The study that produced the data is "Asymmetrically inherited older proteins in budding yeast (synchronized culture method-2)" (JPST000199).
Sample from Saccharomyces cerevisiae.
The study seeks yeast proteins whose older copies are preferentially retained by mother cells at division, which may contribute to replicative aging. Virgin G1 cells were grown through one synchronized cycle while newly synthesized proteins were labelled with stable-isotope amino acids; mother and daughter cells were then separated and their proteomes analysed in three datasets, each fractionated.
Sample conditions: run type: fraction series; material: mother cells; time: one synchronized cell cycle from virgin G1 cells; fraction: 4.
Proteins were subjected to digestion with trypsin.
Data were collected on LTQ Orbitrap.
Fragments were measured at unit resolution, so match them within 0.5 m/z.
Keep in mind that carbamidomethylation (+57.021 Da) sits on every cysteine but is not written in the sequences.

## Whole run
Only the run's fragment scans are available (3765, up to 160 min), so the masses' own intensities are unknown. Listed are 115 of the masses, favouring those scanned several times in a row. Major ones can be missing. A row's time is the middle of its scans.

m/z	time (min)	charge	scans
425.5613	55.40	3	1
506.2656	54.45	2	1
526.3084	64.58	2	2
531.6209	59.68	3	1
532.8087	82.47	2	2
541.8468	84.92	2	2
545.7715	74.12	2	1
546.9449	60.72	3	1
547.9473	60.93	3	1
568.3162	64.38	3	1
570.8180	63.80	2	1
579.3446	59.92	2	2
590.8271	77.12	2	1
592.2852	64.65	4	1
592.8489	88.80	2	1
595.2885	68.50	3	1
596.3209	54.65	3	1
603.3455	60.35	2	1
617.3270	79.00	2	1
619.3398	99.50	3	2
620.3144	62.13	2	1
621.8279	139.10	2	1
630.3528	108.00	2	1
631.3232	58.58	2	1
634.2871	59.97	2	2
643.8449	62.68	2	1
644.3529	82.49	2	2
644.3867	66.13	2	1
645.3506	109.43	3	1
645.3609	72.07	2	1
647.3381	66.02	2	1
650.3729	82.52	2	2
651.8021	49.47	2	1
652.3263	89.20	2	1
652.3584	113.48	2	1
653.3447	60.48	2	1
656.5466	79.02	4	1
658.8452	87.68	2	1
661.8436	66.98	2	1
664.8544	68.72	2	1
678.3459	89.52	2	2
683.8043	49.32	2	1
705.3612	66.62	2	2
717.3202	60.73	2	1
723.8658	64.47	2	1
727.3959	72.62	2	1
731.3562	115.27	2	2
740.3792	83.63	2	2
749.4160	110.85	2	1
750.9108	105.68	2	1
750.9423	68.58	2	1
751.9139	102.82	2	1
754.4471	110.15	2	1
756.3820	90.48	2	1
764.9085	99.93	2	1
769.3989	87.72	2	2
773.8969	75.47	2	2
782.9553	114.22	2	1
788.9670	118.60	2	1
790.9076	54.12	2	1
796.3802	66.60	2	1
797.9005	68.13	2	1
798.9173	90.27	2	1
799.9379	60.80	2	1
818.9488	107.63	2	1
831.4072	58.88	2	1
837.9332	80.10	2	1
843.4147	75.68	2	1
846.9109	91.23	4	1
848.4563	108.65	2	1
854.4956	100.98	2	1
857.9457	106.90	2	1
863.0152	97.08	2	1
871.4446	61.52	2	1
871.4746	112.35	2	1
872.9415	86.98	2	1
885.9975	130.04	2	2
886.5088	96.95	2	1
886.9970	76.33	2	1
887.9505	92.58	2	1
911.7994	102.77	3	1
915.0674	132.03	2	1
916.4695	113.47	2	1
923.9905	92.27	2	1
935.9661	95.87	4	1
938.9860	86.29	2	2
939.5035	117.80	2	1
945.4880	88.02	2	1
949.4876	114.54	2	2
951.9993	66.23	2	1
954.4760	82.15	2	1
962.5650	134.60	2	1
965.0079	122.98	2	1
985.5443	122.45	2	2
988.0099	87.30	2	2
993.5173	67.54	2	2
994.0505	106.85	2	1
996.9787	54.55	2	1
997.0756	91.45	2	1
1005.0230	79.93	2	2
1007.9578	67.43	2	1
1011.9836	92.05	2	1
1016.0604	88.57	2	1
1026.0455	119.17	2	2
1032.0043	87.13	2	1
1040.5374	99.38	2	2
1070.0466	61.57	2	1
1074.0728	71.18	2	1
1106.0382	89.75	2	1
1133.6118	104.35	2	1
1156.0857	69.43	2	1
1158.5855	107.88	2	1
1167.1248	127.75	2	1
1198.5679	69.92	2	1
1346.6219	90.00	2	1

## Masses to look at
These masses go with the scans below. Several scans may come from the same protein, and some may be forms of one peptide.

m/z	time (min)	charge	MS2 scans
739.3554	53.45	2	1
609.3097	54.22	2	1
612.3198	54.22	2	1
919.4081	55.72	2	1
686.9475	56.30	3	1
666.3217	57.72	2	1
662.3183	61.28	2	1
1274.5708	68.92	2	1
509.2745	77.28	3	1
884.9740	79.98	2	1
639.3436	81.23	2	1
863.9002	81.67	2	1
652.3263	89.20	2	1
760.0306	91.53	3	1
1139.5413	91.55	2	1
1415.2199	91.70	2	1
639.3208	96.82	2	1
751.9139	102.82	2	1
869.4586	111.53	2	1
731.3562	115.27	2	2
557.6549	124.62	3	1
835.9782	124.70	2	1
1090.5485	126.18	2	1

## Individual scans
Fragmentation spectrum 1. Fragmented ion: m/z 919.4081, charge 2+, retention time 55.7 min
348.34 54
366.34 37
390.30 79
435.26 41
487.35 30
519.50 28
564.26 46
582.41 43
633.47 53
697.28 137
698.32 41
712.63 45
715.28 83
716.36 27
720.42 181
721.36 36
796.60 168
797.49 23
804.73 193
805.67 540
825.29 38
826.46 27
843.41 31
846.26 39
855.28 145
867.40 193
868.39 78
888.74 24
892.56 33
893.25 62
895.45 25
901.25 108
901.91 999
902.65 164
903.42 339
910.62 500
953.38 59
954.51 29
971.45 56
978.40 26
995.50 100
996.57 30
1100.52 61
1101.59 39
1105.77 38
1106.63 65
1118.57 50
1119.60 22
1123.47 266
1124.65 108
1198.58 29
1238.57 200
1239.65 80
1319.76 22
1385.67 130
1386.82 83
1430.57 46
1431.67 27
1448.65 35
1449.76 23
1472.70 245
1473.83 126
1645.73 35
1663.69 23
Assignments: 348.34 = b3-H2O; 366.34 = b3; 390.30 = y4; 435.26 = b4-H2O; 582.41 = b5-H2O; 633.47 = y6; 697.28 = b6-H2O; 715.28 = b6; 716.36 = b6 isotope; 720.42 = y7; 721.36 = y7 isotope; 796.60 = y14-H2O^2+; 805.67 = y14^2+; 825.29 = b7-H2O; 843.41 = b7; 855.28 = y15^2+; 867.40 = y8; 868.39 = y8 isotope; 910.62 = parent-H2O^2+; 953.38 = b8-H2O; 971.45 = b8; 978.40 = y9-NH3; 995.50 = y9; 996.57 = y9 isotope; 1100.52 = b9-H2O; 1118.57 = b9; 1119.60 = b9 isotope; 1123.47 = y10; 1124.65 = y10 isotope; 1238.57 = y11; 1239.65 = y11 isotope; 1385.67 = y12; 1386.82 = y12 isotope; 1430.57 = b12-H2O; 1448.65 = b12; 1449.76 = b12 isotope; 1472.70 = y13; 1473.83 = y13 isotope; 1645.73 = b15-H2O; 1663.69 = b15
Peptide matches: {"EVHSFDQQFSNESGAR": "near certain, 99%"}

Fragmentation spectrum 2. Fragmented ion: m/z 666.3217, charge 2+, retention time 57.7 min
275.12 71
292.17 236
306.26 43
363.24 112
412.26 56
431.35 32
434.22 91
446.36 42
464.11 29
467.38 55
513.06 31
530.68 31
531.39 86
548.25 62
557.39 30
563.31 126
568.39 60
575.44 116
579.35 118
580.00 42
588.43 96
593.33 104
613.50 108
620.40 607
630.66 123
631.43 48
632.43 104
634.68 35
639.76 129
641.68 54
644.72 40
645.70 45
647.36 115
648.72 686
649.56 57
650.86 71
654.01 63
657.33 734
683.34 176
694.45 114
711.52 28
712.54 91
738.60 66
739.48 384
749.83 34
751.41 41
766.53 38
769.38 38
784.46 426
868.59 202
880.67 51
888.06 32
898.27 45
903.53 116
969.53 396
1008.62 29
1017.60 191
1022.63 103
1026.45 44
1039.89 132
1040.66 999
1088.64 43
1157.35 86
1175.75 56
Assignments: 275.12 = b2-NH3; 292.17 = b2; 363.24 = b3; 446.36 = b4-H2O; 593.33 = b5; 657.33 = parent-H2O^2+; 739.48 = y6; 868.59 = y7; 969.53 = y8; 1022.63 = y9-H2O; 1040.66 = y9
Peptide matches: {"YQATELGEQMR[Label:13C(6)]": "long shot, 35%"}

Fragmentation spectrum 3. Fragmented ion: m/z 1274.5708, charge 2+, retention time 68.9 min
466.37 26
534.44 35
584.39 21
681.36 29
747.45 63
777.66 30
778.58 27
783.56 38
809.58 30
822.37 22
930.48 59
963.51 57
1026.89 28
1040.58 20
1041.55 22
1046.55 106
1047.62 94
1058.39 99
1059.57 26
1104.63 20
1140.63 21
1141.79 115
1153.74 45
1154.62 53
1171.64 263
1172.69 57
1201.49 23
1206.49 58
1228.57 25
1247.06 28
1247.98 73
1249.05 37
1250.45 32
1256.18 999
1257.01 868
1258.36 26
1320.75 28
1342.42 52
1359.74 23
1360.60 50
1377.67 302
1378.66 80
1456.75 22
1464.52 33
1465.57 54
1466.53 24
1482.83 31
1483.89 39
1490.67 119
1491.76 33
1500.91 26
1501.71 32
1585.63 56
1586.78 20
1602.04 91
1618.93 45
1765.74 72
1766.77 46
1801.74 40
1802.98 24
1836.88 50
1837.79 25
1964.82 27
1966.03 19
Assignments: 534.44 = y5; 584.39 = b5; 747.45 = y7; 783.56 = b7; 930.48 = b8; 963.51 = y9; 1040.58 = b9-H2O; 1041.55 = b9-NH3; 1058.39 = b9; 1059.57 = b9 isotope; 1154.62 = b10-NH3; 1171.64 = b10; 1172.69 = b10 isotope; 1206.49 = y11; 1228.57 = b11; 1320.75 = y12; 1359.74 = y13-H2O; 1360.60 = y13-NH3; 1377.67 = y13; 1378.66 = y13 isotope; 1456.75 = b13; 1490.67 = y14; 1491.76 = y14 isotope; 1585.63 = b14; 1586.78 = b14 isotope; 1618.93 = y15; 1765.74 = y16; 1766.77 = y16 isotope; 1801.74 = b16; 1836.88 = y17; 1837.79 = y17 isotope; 1964.82 = y18
Peptide matches: {"HSMVEQAFQIGNNESENVNSGEK": "near certain, 99%"}

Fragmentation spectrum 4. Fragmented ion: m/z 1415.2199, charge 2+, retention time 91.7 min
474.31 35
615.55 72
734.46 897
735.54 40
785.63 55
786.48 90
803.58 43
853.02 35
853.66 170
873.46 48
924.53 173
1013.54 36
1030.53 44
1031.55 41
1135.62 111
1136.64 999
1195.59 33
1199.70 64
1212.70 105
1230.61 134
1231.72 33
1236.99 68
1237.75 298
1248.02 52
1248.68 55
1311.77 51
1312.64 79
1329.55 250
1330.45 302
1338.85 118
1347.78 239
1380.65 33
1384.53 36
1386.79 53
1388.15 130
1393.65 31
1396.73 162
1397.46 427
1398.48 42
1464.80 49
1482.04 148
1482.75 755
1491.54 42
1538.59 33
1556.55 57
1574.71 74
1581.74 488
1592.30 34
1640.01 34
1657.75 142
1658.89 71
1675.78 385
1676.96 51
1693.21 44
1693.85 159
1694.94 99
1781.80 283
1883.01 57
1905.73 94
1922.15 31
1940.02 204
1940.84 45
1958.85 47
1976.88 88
Assignments: 786.48 = b8-NH3; 803.58 = b8; 853.66 = y7; 873.46 = b9-NH3; 924.53 = y8; 1030.53 = b11-H2O; 1135.62 = b12; 1136.64 = y10; 1199.70 = y24^2+; 1230.61 = b13-H2O; 1237.75 = y11; 1248.68 = b13; 1329.55 = b14-H2O; 1330.45 = y26^2+; 1338.85 = y12; 1347.78 = b14; 1386.79 = b15-H2O; 1464.80 = y14-H2O; 1482.75 = y14; 1574.71 = b17-H2O; 1581.74 = y15; 1675.78 = b18-H2O; 1693.85 = b18; 1781.80 = y17; 1883.01 = y18; 1905.73 = b20; 1922.15 = y19-H2O; 1940.02 = y19; 1940.84 = y19 isotope; 1958.85 = b21-H2O; 1976.88 = b21
Peptide matches: {"AVFNTGNVSGTSIVGSTTPDALPYGIER[Label:13C(6)]": "near certain, 98%"}

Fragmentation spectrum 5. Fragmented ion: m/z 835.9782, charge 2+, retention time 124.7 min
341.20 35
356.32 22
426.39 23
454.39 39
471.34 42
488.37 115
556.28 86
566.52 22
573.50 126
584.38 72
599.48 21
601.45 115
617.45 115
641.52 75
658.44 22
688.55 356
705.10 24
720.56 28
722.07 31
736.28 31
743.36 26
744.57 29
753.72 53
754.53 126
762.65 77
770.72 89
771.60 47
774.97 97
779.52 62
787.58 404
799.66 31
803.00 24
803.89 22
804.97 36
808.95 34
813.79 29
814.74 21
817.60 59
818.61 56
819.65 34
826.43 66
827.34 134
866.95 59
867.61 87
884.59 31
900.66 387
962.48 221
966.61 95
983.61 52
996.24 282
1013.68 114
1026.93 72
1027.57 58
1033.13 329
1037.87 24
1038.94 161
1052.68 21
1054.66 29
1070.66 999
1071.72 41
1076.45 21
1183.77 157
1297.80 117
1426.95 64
Assignments: 356.32 = b3-H2O; 488.37 = y4 or b4; 573.50 = a5; 584.38 = b5-NH3; 599.48 = y5-H2O; 601.45 = b5; 617.45 = y5; 641.52 = b6-NH3; 658.44 = b6; 688.55 = y6; 754.53 = b7-NH3; 762.65 = y14^2+; 787.58 = y7; 827.34 = parent-H2O^2+; 867.61 = b8-NH3; 884.59 = b8; 900.66 = y8; 966.61 = b9-NH3; 983.61 = b9; 1013.68 = y9; 1052.68 = y10-H2O; 1054.66 = b10; 1070.66 = y10; 1071.72 = y10 isotope; 1183.77 = b11 or y11; 1297.80 = y12; 1426.95 = y13
Peptide matches: {"FPENIGLLVAETVLR": "near certain, 99%"}

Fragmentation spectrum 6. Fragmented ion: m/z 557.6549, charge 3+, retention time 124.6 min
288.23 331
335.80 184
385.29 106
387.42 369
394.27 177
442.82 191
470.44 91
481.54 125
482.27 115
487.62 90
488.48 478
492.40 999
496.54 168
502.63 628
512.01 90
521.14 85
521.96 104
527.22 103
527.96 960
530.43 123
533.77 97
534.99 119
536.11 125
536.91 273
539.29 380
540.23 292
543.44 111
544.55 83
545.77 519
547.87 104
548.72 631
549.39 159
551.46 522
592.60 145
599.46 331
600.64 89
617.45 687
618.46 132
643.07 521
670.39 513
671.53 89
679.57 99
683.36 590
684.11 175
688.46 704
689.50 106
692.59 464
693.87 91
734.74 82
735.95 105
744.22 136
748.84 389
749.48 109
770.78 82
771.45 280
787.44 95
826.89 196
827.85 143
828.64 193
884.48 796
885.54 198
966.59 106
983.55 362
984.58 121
Same neutral mass as scan 5, in a different charge state and at about the same time. Shared peaks include that scan's b8, b9, y5, y6 and y7.
Assignments: 288.23 = y2; 387.42 = y3; 394.27 = y7^2+; 442.82 = b8^2+; 488.48 = y4; 492.40 = b9^2+; 527.96 = b10^2+; 536.11 = y10^2+; 592.60 = y11^2+ or b11^2+; 617.45 = y5; 618.46 = y5 isotope; 643.07 = b12^2+; 688.46 = y6; 689.50 = y6 isotope; 692.59 = b13^2+; 748.84 = b14^2+; 771.45 = b7; 787.44 = y7; 884.48 = b8; 885.54 = b8 isotope; 983.55 = b9; 984.58 = b9 isotope
Peptide matches: {"FPENIGLLVAETVLR": "near certain, 99%"}

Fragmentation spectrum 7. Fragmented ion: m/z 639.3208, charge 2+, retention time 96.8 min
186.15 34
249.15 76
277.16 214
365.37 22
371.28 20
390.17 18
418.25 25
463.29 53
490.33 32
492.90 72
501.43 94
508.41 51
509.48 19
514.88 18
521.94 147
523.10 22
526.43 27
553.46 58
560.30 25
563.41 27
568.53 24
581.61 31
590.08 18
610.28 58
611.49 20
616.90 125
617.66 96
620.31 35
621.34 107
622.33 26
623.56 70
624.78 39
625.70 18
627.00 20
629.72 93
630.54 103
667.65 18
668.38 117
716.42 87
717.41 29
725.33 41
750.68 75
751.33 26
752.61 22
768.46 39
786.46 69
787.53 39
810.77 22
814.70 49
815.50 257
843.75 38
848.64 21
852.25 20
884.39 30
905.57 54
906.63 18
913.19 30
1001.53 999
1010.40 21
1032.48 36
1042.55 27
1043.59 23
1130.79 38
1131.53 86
Assignments: 249.15 = a2; 277.16 = b2; 365.37 = y3; 463.29 = b3; 501.43 = y8^2+; 553.46 = y5; 610.28 = b4; 630.54 = parent-H2O^2+; 668.38 = y6; 725.33 = b5; 815.50 = y7; 1001.53 = y8
Peptide matches: {"FEWFDGMLVK[Label:13C(6)]": "near certain, 99%"}

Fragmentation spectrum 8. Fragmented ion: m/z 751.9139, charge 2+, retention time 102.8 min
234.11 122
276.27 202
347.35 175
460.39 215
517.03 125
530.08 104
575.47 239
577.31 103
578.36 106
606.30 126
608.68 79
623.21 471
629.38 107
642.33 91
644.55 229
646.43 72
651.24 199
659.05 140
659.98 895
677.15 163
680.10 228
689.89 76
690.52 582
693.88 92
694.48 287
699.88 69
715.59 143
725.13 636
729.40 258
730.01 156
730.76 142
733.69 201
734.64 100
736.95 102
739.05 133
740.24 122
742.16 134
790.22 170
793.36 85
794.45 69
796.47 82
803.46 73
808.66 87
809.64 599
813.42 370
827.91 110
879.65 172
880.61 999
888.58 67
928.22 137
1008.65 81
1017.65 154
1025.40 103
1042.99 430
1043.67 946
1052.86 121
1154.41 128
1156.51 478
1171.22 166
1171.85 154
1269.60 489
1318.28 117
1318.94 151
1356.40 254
Assignments: 460.39 = b4; 606.30 = b5-NH3; 623.21 = b5; 659.98 = y11^2+; 694.48 = b6; 809.64 = y7; 880.61 = y8; 1043.67 = y9; 1171.85 = y10; 1318.94 = y11
Peptide matches: {"AIFQYALDDIISK[Label:13C(6)]": "likely, 80%"}

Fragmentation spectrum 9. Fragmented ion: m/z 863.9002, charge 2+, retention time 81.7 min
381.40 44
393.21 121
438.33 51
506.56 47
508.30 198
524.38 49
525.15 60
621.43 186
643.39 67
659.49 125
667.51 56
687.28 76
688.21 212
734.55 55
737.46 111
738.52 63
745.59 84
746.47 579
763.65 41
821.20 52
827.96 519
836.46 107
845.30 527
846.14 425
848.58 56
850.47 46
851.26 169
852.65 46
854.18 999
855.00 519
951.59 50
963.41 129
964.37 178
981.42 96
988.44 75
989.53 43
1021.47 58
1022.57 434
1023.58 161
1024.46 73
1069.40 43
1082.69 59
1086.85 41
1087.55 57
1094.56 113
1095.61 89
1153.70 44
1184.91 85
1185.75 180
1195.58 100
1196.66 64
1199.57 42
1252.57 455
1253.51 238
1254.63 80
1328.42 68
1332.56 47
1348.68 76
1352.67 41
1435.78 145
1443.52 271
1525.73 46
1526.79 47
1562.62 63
Assignments: 381.40 = y3; 524.38 = b4-H2O; 525.15 = b4-NH3; 659.49 = y5; 687.28 = b5-H2O; 688.21 = b5-NH3; 746.47 = y6; 850.47 = b6-H2O; 963.41 = b7-H2O; 981.42 = b7; 1022.57 = y8; 1023.58 = y8 isotope; 1185.75 = y9; 1348.68 = y10; 1435.78 = y11; 1443.52 = b11-H2O
Peptide matches: {"QYSYYYISYDDLK[Label:13C(6)]": "near certain, 99%"}

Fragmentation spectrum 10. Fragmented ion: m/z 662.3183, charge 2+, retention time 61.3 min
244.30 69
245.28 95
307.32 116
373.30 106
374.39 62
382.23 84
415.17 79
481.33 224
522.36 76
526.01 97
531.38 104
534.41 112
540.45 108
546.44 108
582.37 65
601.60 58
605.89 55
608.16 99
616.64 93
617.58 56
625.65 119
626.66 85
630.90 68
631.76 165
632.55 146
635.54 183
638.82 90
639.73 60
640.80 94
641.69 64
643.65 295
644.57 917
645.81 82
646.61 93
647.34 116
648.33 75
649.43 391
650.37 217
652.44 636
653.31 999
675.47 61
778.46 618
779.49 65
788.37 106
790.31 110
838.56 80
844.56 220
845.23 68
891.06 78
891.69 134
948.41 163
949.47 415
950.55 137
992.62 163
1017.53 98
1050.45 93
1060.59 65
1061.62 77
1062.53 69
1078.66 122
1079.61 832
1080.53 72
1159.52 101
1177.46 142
Assignments: 245.28 = b2; 307.32 = y2; 534.41 = y4; 540.45 = y9^2+; 546.44 = b5; 605.89 = y10^2+; 649.43 = y5; 650.37 = y5 isotope; 653.31 = parent-H2O^2+; 675.47 = b6; 778.46 = y6; 779.49 = y6 isotope; 992.62 = y8; 1017.53 = b9; 1061.62 = y9-H2O; 1079.61 = y9; 1080.53 = y9 isotope
Peptide matches: {"LMSTLEDQVCK": "near certain, 99%"}

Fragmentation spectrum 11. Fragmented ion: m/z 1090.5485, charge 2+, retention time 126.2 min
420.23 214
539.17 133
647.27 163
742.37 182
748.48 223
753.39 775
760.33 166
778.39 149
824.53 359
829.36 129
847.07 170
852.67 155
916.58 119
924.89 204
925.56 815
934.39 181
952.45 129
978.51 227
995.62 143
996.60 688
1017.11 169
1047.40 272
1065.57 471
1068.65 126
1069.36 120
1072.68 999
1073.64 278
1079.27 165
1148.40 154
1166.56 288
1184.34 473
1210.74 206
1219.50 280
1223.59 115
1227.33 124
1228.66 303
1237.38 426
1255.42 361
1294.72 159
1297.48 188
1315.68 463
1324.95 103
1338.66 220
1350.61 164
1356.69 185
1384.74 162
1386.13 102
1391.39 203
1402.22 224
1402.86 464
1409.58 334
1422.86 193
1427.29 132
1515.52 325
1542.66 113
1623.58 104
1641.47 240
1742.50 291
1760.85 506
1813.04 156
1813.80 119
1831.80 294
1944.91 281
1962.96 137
Assignments: 539.17 = y5; 647.27 = b6-H2O; 753.39 = y7; 760.33 = b7-H2O; 778.39 = b7; 824.53 = y8; 925.56 = y9; 934.39 = b9-H2O; 952.45 = b9; 978.51 = y10-H2O; 996.60 = y10; 1047.40 = y20^2+; 1065.57 = b10-H2O; 1166.56 = b11-H2O; 1184.34 = b11; 1228.66 = y12; 1255.42 = b12; 1315.68 = y13; 1338.66 = b13-H2O; 1356.69 = b13; 1384.74 = y14-H2O; 1402.86 = y14; 1409.58 = b14-H2O; 1515.52 = y15; 1542.66 = b15
Peptide matches: {"STVETFISSMTATADVLAMAK[Label:13C(6)]": "near certain, 99%"}

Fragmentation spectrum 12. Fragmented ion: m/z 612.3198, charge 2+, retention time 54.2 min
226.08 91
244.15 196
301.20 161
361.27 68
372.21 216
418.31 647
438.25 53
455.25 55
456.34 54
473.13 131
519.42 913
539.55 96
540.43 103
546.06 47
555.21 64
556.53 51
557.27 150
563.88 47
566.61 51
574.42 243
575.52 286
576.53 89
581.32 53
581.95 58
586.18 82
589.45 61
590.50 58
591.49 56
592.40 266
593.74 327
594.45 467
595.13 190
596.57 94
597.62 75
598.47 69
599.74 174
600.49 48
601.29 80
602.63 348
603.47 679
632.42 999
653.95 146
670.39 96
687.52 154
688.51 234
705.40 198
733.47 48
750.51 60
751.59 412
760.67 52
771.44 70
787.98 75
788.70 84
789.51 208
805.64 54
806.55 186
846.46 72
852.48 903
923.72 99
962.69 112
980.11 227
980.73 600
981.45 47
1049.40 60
Assignments: 226.08 = b2-H2O; 244.15 = b2; 301.20 = b3; 372.21 = b4; 455.25 = b5-H2O; 473.13 = b5; 586.18 = b6; 603.47 = parent-H2O^2+; 733.47 = y7-H2O; 751.59 = y7; 852.48 = y8; 923.72 = y9; 980.73 = y10
Peptide matches: {"NEGATLITGGER[Label:13C(6)]": "near certain, 98%"}

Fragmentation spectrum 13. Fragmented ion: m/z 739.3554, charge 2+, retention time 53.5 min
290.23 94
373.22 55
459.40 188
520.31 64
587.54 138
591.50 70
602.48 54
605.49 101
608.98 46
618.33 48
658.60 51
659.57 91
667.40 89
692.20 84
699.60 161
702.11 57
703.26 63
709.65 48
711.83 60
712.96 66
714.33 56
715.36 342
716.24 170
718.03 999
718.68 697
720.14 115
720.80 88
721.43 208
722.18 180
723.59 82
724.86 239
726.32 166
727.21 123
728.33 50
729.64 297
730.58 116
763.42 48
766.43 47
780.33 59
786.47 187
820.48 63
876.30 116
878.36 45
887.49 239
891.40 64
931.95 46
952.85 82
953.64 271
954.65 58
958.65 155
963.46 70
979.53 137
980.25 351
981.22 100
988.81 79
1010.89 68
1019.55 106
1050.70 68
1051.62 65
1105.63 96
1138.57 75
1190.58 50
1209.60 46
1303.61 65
Assignments: 373.22 = b3; 459.40 = y4; 520.31 = b4; 587.54 = y5; 715.36 = y6; 716.24 = y6 isotope; 763.42 = b7; 786.47 = y7; 887.49 = y8; 891.40 = b8; 958.65 = y9; 1019.55 = b9; 1105.63 = y10; 1190.58 = b11; 1303.61 = b12
Peptide matches: {"NEEFATAQQGNIR": "near certain, 99%"}

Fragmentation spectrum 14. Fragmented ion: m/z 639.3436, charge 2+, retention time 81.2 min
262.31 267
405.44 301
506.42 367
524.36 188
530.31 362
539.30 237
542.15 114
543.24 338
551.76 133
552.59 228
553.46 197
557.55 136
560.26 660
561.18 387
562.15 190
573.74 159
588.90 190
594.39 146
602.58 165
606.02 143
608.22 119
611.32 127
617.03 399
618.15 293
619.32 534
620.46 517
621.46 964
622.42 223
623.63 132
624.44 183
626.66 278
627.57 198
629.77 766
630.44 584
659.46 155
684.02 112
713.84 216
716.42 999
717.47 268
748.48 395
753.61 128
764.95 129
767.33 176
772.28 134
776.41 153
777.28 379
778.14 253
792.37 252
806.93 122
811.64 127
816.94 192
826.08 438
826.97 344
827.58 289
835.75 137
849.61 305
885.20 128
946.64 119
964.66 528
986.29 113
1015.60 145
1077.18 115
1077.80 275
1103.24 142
Assignments: 405.44 = y3; 506.42 = y4; 530.31 = b5; 619.32 = y5; 630.44 = parent-H2O^2+; 659.46 = b6; 748.48 = y6; 849.61 = y7; 946.64 = y8-H2O; 964.66 = y8; 1077.80 = y9
Peptide matches: {"ISLDTELTMVR": "near certain, 99%"}

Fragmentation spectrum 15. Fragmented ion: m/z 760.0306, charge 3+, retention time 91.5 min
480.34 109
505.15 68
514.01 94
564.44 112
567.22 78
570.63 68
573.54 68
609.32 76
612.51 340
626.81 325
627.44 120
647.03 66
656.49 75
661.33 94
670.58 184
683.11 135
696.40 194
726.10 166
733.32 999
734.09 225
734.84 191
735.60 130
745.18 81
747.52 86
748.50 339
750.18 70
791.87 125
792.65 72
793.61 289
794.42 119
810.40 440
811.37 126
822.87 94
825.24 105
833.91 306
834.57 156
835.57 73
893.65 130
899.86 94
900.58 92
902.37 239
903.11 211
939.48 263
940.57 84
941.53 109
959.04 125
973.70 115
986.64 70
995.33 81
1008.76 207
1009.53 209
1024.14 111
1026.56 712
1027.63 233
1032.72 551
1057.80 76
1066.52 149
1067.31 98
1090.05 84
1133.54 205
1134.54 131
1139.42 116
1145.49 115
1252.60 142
Assignments: 573.54 = y10^2+; 612.51 = b5; 647.03 = y11^2+; 833.91 = y15^2+; 959.04 = y17^2+; 986.64 = b9; 1032.72 = y9 or y18^2+; 1090.05 = y19^2+; 1133.54 = b10; 1134.54 = b10 isotope; 1145.49 = y10
Peptide matches: {"VDFIHPGYGFLSENSEFADK[Label:13C(6)]": "likely, 70%"}

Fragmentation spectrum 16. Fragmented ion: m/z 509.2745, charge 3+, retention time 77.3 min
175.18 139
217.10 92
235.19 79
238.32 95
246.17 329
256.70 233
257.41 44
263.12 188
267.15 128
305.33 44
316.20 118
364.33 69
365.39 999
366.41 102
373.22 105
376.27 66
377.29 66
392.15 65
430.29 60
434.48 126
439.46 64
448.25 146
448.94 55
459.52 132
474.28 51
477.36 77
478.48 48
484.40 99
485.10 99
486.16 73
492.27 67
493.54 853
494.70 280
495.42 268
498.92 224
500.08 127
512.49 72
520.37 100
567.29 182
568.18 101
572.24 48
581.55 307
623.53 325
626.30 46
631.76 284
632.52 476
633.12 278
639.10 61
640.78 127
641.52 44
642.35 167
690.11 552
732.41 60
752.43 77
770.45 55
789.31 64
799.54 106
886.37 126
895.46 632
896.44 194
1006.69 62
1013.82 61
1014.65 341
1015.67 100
Assignments: 256.70 = y4^2+; 263.12 = b2; 364.33 = a3; 365.39 = y3; 366.41 = y3 isotope; 392.15 = b3; 495.42 = y4-NH3; 498.92 = b8-H2O^2+; 512.49 = y4; 581.55 = b9^2+; 623.53 = b5; 632.52 = y10^2+; 690.11 = y11^2+; 1014.65 = b8; 1015.67 = b8 isotope
Peptide matches: {"FDEK[Label:13C(6)]PDYLFLAR[Label:13C(6)]": "near certain, 98%"}

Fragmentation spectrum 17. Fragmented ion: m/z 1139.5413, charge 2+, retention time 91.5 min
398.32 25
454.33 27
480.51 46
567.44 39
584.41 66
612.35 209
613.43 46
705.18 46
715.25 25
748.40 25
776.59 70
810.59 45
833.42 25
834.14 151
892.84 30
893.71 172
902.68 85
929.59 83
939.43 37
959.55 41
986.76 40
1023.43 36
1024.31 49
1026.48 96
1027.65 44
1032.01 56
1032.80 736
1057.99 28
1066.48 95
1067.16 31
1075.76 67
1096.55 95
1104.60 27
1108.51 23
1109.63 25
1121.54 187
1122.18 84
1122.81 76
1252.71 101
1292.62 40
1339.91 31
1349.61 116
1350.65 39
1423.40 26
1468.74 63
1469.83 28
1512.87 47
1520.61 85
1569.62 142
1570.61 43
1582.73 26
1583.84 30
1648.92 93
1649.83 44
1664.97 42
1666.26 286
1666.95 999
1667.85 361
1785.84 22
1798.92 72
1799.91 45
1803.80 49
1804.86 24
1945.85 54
Assignments: 584.41 = a5; 612.35 = b5; 613.43 = b5 isotope; 748.40 = b7-H2O; 834.14 = y15^2+; 893.71 = y16-H2O^2+; 902.68 = y16^2+; 929.59 = b8; 986.76 = b9; 1032.80 = y18^2+ or y9; 1292.62 = y11; 1349.61 = y12; 1350.65 = y12 isotope; 1512.87 = y13; 1569.62 = y14; 1570.61 = y14 isotope; 1648.92 = y15-H2O; 1666.95 = y15; 1667.85 = y15 isotope; 1785.84 = y16-H2O; 1803.80 = y16; 1804.86 = y16 isotope
Peptide matches: {"VDFIHPGYGFLSENSEFADK[Label:13C(6)]": "very likely, 90%"}

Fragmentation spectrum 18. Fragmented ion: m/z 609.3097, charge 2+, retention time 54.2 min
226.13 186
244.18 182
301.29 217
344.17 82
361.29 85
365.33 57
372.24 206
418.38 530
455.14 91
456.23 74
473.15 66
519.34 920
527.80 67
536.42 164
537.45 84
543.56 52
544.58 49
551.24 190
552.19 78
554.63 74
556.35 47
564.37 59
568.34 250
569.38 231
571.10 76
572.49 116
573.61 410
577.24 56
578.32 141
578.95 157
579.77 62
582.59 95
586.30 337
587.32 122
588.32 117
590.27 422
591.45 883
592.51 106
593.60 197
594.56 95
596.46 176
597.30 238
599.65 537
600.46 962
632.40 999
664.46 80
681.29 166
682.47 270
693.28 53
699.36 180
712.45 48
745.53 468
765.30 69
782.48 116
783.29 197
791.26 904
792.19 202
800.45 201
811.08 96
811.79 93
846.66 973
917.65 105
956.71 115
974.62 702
Compared with scan 12, the neutral mass is about 6.02 Da lighter. Shared peaks include that scan's b2, b3, b4, b5 and b6. Shifted by that mass: scan 12's y7 to 745.53, y8 to 846.66, y9 to 917.65, y10 to 974.62.
Assignments: 226.13 = b2-H2O; 244.18 = b2; 301.29 = b3; 344.17 = a4 or y3-NH3; 361.29 = y3; 372.24 = b4; 418.38 = y4; 473.15 = b5; 519.34 = y5; 543.56 = y11-H2O^2+; 568.34 = b6-H2O; 586.30 = b6; 587.32 = b6 isotope; 600.46 = parent-H2O^2+; 632.40 = y6; 682.47 = b7-NH3; 699.36 = b7; 745.53 = y7; 782.48 = b8-H2O; 800.45 = b8; 846.66 = y8; 917.65 = y9; 974.62 = y10
Peptide matches: {"NEGATLITGGER": "near certain, 99%"}

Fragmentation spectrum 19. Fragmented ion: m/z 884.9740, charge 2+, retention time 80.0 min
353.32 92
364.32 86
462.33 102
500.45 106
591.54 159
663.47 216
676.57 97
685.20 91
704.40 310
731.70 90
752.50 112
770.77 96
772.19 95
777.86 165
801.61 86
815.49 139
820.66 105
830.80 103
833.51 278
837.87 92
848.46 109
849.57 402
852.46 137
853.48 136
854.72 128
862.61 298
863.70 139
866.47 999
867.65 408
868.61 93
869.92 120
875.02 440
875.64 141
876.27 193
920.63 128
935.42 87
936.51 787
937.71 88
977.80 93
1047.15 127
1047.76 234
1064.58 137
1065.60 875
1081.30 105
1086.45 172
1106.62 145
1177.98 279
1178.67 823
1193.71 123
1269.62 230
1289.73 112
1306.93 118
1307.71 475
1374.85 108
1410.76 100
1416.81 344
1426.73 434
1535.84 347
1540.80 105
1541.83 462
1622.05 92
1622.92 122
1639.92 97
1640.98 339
Assignments: 353.32 = y3; 462.33 = b4; 500.45 = y4; 591.54 = b5; 663.47 = y5; 676.57 = a6; 704.40 = b6; 815.49 = b7-H2O; 833.51 = b7; 849.57 = y7; 876.27 = parent-H2O^2+; 920.63 = b8; 936.51 = y8; 937.71 = y8 isotope; 1065.60 = y9; 1106.62 = b10; 1178.67 = y10; 1269.62 = b11; 1289.73 = y11-H2O; 1307.71 = y11; 1416.81 = b12; 1535.84 = y13
Peptide matches: {"K[Label:13C(6)]VDLEIESGEYFLSK[Label:13C(6)]": "near certain, 99%"}

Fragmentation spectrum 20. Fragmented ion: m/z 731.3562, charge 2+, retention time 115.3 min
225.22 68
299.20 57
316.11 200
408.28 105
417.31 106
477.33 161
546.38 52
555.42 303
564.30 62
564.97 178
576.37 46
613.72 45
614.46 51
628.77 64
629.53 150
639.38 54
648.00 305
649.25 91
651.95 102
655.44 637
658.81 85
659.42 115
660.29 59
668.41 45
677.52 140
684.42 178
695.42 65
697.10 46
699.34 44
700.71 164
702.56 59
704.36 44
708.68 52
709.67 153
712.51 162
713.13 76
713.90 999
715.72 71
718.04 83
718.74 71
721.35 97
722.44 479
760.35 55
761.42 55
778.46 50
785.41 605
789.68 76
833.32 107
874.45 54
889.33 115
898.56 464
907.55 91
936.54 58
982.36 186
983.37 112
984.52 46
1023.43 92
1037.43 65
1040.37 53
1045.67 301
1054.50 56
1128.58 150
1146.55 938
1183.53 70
Assignments: 316.11 = b2; 408.28 = y3; 417.31 = b3; 546.38 = b4-H2O; 555.42 = y4; 564.30 = b4; 564.97 = y9-H2O^2+; 629.53 = y10-H2O^2+; 659.42 = b5-H2O; 660.29 = b5-H2O isotope; 677.52 = b5; 684.42 = y5; 722.44 = parent-H2O^2+; 760.35 = b6-H2O; 778.46 = b6; 785.41 = y6; 898.56 = y7; 907.55 = b7; 1045.67 = y8; 1054.50 = b8; 1128.58 = y9-H2O; 1146.55 = y9; 1183.53 = b9-H2O
Peptide matches: {"WETFITEFFNK": "near certain, 99%"}

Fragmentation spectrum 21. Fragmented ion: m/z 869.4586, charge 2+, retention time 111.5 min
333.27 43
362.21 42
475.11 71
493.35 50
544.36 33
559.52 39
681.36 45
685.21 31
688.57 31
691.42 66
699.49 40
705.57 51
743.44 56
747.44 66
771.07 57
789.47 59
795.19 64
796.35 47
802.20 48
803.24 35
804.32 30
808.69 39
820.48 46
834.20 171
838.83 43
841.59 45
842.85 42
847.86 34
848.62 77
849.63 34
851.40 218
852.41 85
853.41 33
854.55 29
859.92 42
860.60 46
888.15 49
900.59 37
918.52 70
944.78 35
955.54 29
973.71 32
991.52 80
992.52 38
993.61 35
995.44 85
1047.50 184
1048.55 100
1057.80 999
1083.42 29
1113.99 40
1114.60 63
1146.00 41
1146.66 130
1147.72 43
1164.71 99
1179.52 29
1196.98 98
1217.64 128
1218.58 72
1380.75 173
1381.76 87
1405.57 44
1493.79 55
Assignments: 333.27 = y2; 493.35 = a4; 559.52 = y4; 688.57 = y5; 691.42 = b6; 747.44 = y12^2+; 789.47 = y6; 820.48 = b7; 860.60 = parent-H2O^2+; 900.59 = y7-H2O; 918.52 = y7; 1047.50 = y8; 1048.55 = y8 isotope; 1146.66 = y9; 1147.72 = y9 isotope; 1179.52 = b10; 1217.64 = y10; 1218.58 = y10 isotope; 1380.75 = y11; 1381.76 = y11 isotope; 1493.79 = y12
Peptide matches: {"FPIYAVEETELLWK": "near certain, 99%"}

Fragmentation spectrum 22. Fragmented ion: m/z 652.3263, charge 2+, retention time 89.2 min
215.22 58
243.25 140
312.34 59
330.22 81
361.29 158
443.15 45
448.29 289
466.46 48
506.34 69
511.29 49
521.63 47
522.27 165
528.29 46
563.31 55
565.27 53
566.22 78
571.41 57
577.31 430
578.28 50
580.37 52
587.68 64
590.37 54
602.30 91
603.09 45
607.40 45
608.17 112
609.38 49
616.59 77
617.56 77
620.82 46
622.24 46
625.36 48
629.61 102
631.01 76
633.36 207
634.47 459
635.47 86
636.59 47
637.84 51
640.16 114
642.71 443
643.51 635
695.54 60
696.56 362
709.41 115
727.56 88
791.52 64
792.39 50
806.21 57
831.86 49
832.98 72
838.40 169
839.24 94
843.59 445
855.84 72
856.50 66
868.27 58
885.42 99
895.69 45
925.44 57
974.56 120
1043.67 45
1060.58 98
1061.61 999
Assignments: 215.22 = a2; 243.25 = b2; 312.34 = b3-H2O; 330.22 = b3; 565.27 = y4-H2O; 580.37 = a5; 590.37 = b5-H2O; 643.51 = parent-H2O^2+; 696.56 = y5; 843.59 = y6; 974.56 = y7; 1043.67 = y8-H2O; 1061.61 = y8
Peptide matches: {"IESMFLESWR[Label:13C(6)]": "likely, 65%"}

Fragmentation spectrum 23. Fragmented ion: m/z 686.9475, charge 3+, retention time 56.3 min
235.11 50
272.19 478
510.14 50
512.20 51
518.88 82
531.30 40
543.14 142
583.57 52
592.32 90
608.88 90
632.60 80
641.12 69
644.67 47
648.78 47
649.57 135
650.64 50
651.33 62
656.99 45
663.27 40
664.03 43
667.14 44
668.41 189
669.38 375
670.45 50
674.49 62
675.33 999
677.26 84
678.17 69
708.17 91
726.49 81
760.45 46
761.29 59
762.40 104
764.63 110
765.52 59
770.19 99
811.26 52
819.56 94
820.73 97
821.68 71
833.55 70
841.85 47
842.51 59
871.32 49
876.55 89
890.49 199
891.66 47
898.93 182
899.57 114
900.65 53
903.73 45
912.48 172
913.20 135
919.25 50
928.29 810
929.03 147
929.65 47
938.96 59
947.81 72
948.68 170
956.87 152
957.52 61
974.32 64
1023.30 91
Assignments: 235.11 = a2; 518.88 = y9^2+; 592.32 = b9^2+; 649.57 = b10^2+; 675.33 = y6; 677.26 = b5; 760.45 = y13^2+; 762.40 = y7; 841.85 = y14^2+; 876.55 = y8; 898.93 = y15^2+; 956.87 = b16^2+; 1023.30 = b8
Peptide matches: {"DFNYHCGECNSTQDAIK": "near certain, 99%"}

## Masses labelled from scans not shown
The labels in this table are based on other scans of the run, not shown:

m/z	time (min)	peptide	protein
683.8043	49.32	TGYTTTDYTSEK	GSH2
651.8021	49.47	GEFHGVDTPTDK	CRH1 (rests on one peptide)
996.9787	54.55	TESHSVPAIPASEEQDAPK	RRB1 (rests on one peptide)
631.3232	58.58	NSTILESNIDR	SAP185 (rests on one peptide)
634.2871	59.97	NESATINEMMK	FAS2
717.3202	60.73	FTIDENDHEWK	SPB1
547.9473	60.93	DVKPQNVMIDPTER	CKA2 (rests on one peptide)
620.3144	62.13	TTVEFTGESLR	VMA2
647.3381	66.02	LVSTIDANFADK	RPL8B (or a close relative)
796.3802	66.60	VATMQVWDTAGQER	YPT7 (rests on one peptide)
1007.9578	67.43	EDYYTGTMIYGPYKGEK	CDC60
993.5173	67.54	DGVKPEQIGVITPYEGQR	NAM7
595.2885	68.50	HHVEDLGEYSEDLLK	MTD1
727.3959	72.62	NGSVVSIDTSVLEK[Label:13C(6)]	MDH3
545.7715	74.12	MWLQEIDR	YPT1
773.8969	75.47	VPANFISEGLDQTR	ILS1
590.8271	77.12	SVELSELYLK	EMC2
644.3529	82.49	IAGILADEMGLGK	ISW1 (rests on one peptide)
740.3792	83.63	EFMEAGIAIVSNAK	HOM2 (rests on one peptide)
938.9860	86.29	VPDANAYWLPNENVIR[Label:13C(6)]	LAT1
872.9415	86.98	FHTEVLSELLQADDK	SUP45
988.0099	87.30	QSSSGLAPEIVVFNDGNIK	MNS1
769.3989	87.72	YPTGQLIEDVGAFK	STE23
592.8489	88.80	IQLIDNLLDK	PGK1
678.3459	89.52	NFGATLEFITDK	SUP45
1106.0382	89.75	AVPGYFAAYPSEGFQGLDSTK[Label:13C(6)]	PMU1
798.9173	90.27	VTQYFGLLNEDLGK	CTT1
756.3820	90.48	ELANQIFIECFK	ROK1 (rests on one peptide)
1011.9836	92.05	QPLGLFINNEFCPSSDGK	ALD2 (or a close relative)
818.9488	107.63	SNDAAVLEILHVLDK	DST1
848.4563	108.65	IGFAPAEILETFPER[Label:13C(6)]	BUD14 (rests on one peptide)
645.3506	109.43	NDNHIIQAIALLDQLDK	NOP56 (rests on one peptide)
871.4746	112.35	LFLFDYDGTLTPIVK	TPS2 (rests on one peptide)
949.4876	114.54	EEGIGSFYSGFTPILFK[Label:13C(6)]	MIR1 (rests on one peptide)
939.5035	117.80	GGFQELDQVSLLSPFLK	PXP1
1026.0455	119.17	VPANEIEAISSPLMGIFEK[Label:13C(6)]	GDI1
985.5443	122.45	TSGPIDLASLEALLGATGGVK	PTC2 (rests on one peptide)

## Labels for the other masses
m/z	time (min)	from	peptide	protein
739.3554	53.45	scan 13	NEEFATAQQGNIR	TRA1
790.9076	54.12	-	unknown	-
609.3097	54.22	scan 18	NEGATLITGGER	ALD4
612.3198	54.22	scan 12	NEGATLITGGER[Label:13C(6)]	ALD4
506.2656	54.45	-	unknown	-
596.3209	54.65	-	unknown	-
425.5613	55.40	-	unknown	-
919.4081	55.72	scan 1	EVHSFDQQFSNESGAR	MDN1
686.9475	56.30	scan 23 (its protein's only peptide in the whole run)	DFNYHCGECNSTQDAIK	UBP8 (rests on one peptide)
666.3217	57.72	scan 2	YQATELGEQMR[Label:13C(6)] (only a guess)	VIP1, if the peptide is right
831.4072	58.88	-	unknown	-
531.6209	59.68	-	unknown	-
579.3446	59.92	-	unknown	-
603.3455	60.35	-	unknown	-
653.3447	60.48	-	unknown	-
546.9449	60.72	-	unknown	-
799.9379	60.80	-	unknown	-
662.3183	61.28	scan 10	LMSTLEDQVCK	MDN1
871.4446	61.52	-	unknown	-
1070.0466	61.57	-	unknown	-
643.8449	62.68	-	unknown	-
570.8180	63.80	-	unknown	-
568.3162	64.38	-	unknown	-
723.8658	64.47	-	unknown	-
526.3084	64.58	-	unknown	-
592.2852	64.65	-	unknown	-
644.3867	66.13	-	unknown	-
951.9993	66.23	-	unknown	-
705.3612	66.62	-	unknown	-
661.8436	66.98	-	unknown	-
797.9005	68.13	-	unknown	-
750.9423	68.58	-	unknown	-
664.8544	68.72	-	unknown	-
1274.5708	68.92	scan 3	HSMVEQAFQIGNNESENVNSGEK	BBC1
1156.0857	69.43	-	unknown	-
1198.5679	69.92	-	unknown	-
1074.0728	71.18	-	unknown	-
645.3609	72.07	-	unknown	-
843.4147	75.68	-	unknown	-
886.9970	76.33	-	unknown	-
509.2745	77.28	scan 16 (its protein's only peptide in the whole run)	FDEK[Label:13C(6)]PDYLFLAR[Label:13C(6)]	HRR25 (rests on one peptide)
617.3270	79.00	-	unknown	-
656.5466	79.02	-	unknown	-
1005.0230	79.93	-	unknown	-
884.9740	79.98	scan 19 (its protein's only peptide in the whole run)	K[Label:13C(6)]VDLEIESGEYFLSK[Label:13C(6)]	KRR1 (rests on one peptide)
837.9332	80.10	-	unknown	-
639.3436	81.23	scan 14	ISLDTELTMVR	VTC4
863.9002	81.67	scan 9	QYSYYYISYDDLK[Label:13C(6)]	VTC4
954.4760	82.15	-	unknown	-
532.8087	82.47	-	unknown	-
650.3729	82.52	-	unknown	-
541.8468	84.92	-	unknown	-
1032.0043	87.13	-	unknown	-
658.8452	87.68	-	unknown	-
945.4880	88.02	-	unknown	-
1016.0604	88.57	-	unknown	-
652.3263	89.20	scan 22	IESMFLESWR[Label:13C(6)] (uncertain)	MNS1, if the peptide is right
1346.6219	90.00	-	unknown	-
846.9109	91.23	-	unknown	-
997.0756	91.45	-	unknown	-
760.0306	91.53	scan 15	VDFIHPGYGFLSENSEFADK[Label:13C(6)] (uncertain)	PYC2 (or a close relative), if the peptide is right
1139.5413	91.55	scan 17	VDFIHPGYGFLSENSEFADK[Label:13C(6)]	PYC2 (or a close relative)
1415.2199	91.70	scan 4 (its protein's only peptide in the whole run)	AVFNTGNVSGTSIVGSTTPDALPYGIER[Label:13C(6)]	GIN4 (rests on one peptide)
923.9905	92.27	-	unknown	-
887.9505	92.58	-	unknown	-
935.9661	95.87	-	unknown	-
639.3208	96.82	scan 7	FEWFDGMLVK[Label:13C(6)]	MDN1
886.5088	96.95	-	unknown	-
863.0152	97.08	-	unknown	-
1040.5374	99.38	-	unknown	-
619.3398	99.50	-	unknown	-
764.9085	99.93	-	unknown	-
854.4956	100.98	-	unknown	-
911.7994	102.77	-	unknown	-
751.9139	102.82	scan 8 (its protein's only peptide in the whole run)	AIFQYALDDIISK[Label:13C(6)] (uncertain)	YMR130W, if the peptide is right (rests on one peptide)
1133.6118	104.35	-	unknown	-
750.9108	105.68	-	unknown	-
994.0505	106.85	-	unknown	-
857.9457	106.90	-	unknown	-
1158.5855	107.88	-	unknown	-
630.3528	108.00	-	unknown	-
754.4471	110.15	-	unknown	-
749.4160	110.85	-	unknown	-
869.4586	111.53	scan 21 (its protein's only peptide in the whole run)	FPIYAVEETELLWK	CLP1 (rests on one peptide)
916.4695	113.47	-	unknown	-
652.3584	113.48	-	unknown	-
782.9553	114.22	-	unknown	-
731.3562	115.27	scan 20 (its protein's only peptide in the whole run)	WETFITEFFNK	SEC39 (rests on one peptide)
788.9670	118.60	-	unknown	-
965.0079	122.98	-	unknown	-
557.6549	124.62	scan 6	FPENIGLLVAETVLR	NMA111
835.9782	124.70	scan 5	FPENIGLLVAETVLR	NMA111
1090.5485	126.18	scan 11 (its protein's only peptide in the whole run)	STVETFISSMTATADVLAMAK[Label:13C(6)]	RIP1 (rests on one peptide)
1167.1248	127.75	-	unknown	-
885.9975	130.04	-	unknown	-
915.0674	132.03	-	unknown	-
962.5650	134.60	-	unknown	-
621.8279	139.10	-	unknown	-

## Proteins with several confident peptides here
- Scans 1, 7 and 10: 3 peptides of Midasin (MDN1, Q12019). These scans cover residues 1914-1924, 2192-2201 and 4754-4769 of its 4910 residues.
- Scans 9 and 14: 2 peptides of Vacuolar transporter chaperone complex subunit 4 (VTC4, P47075). These scans cover residues 14-26 and 374-384 of its 721 residues.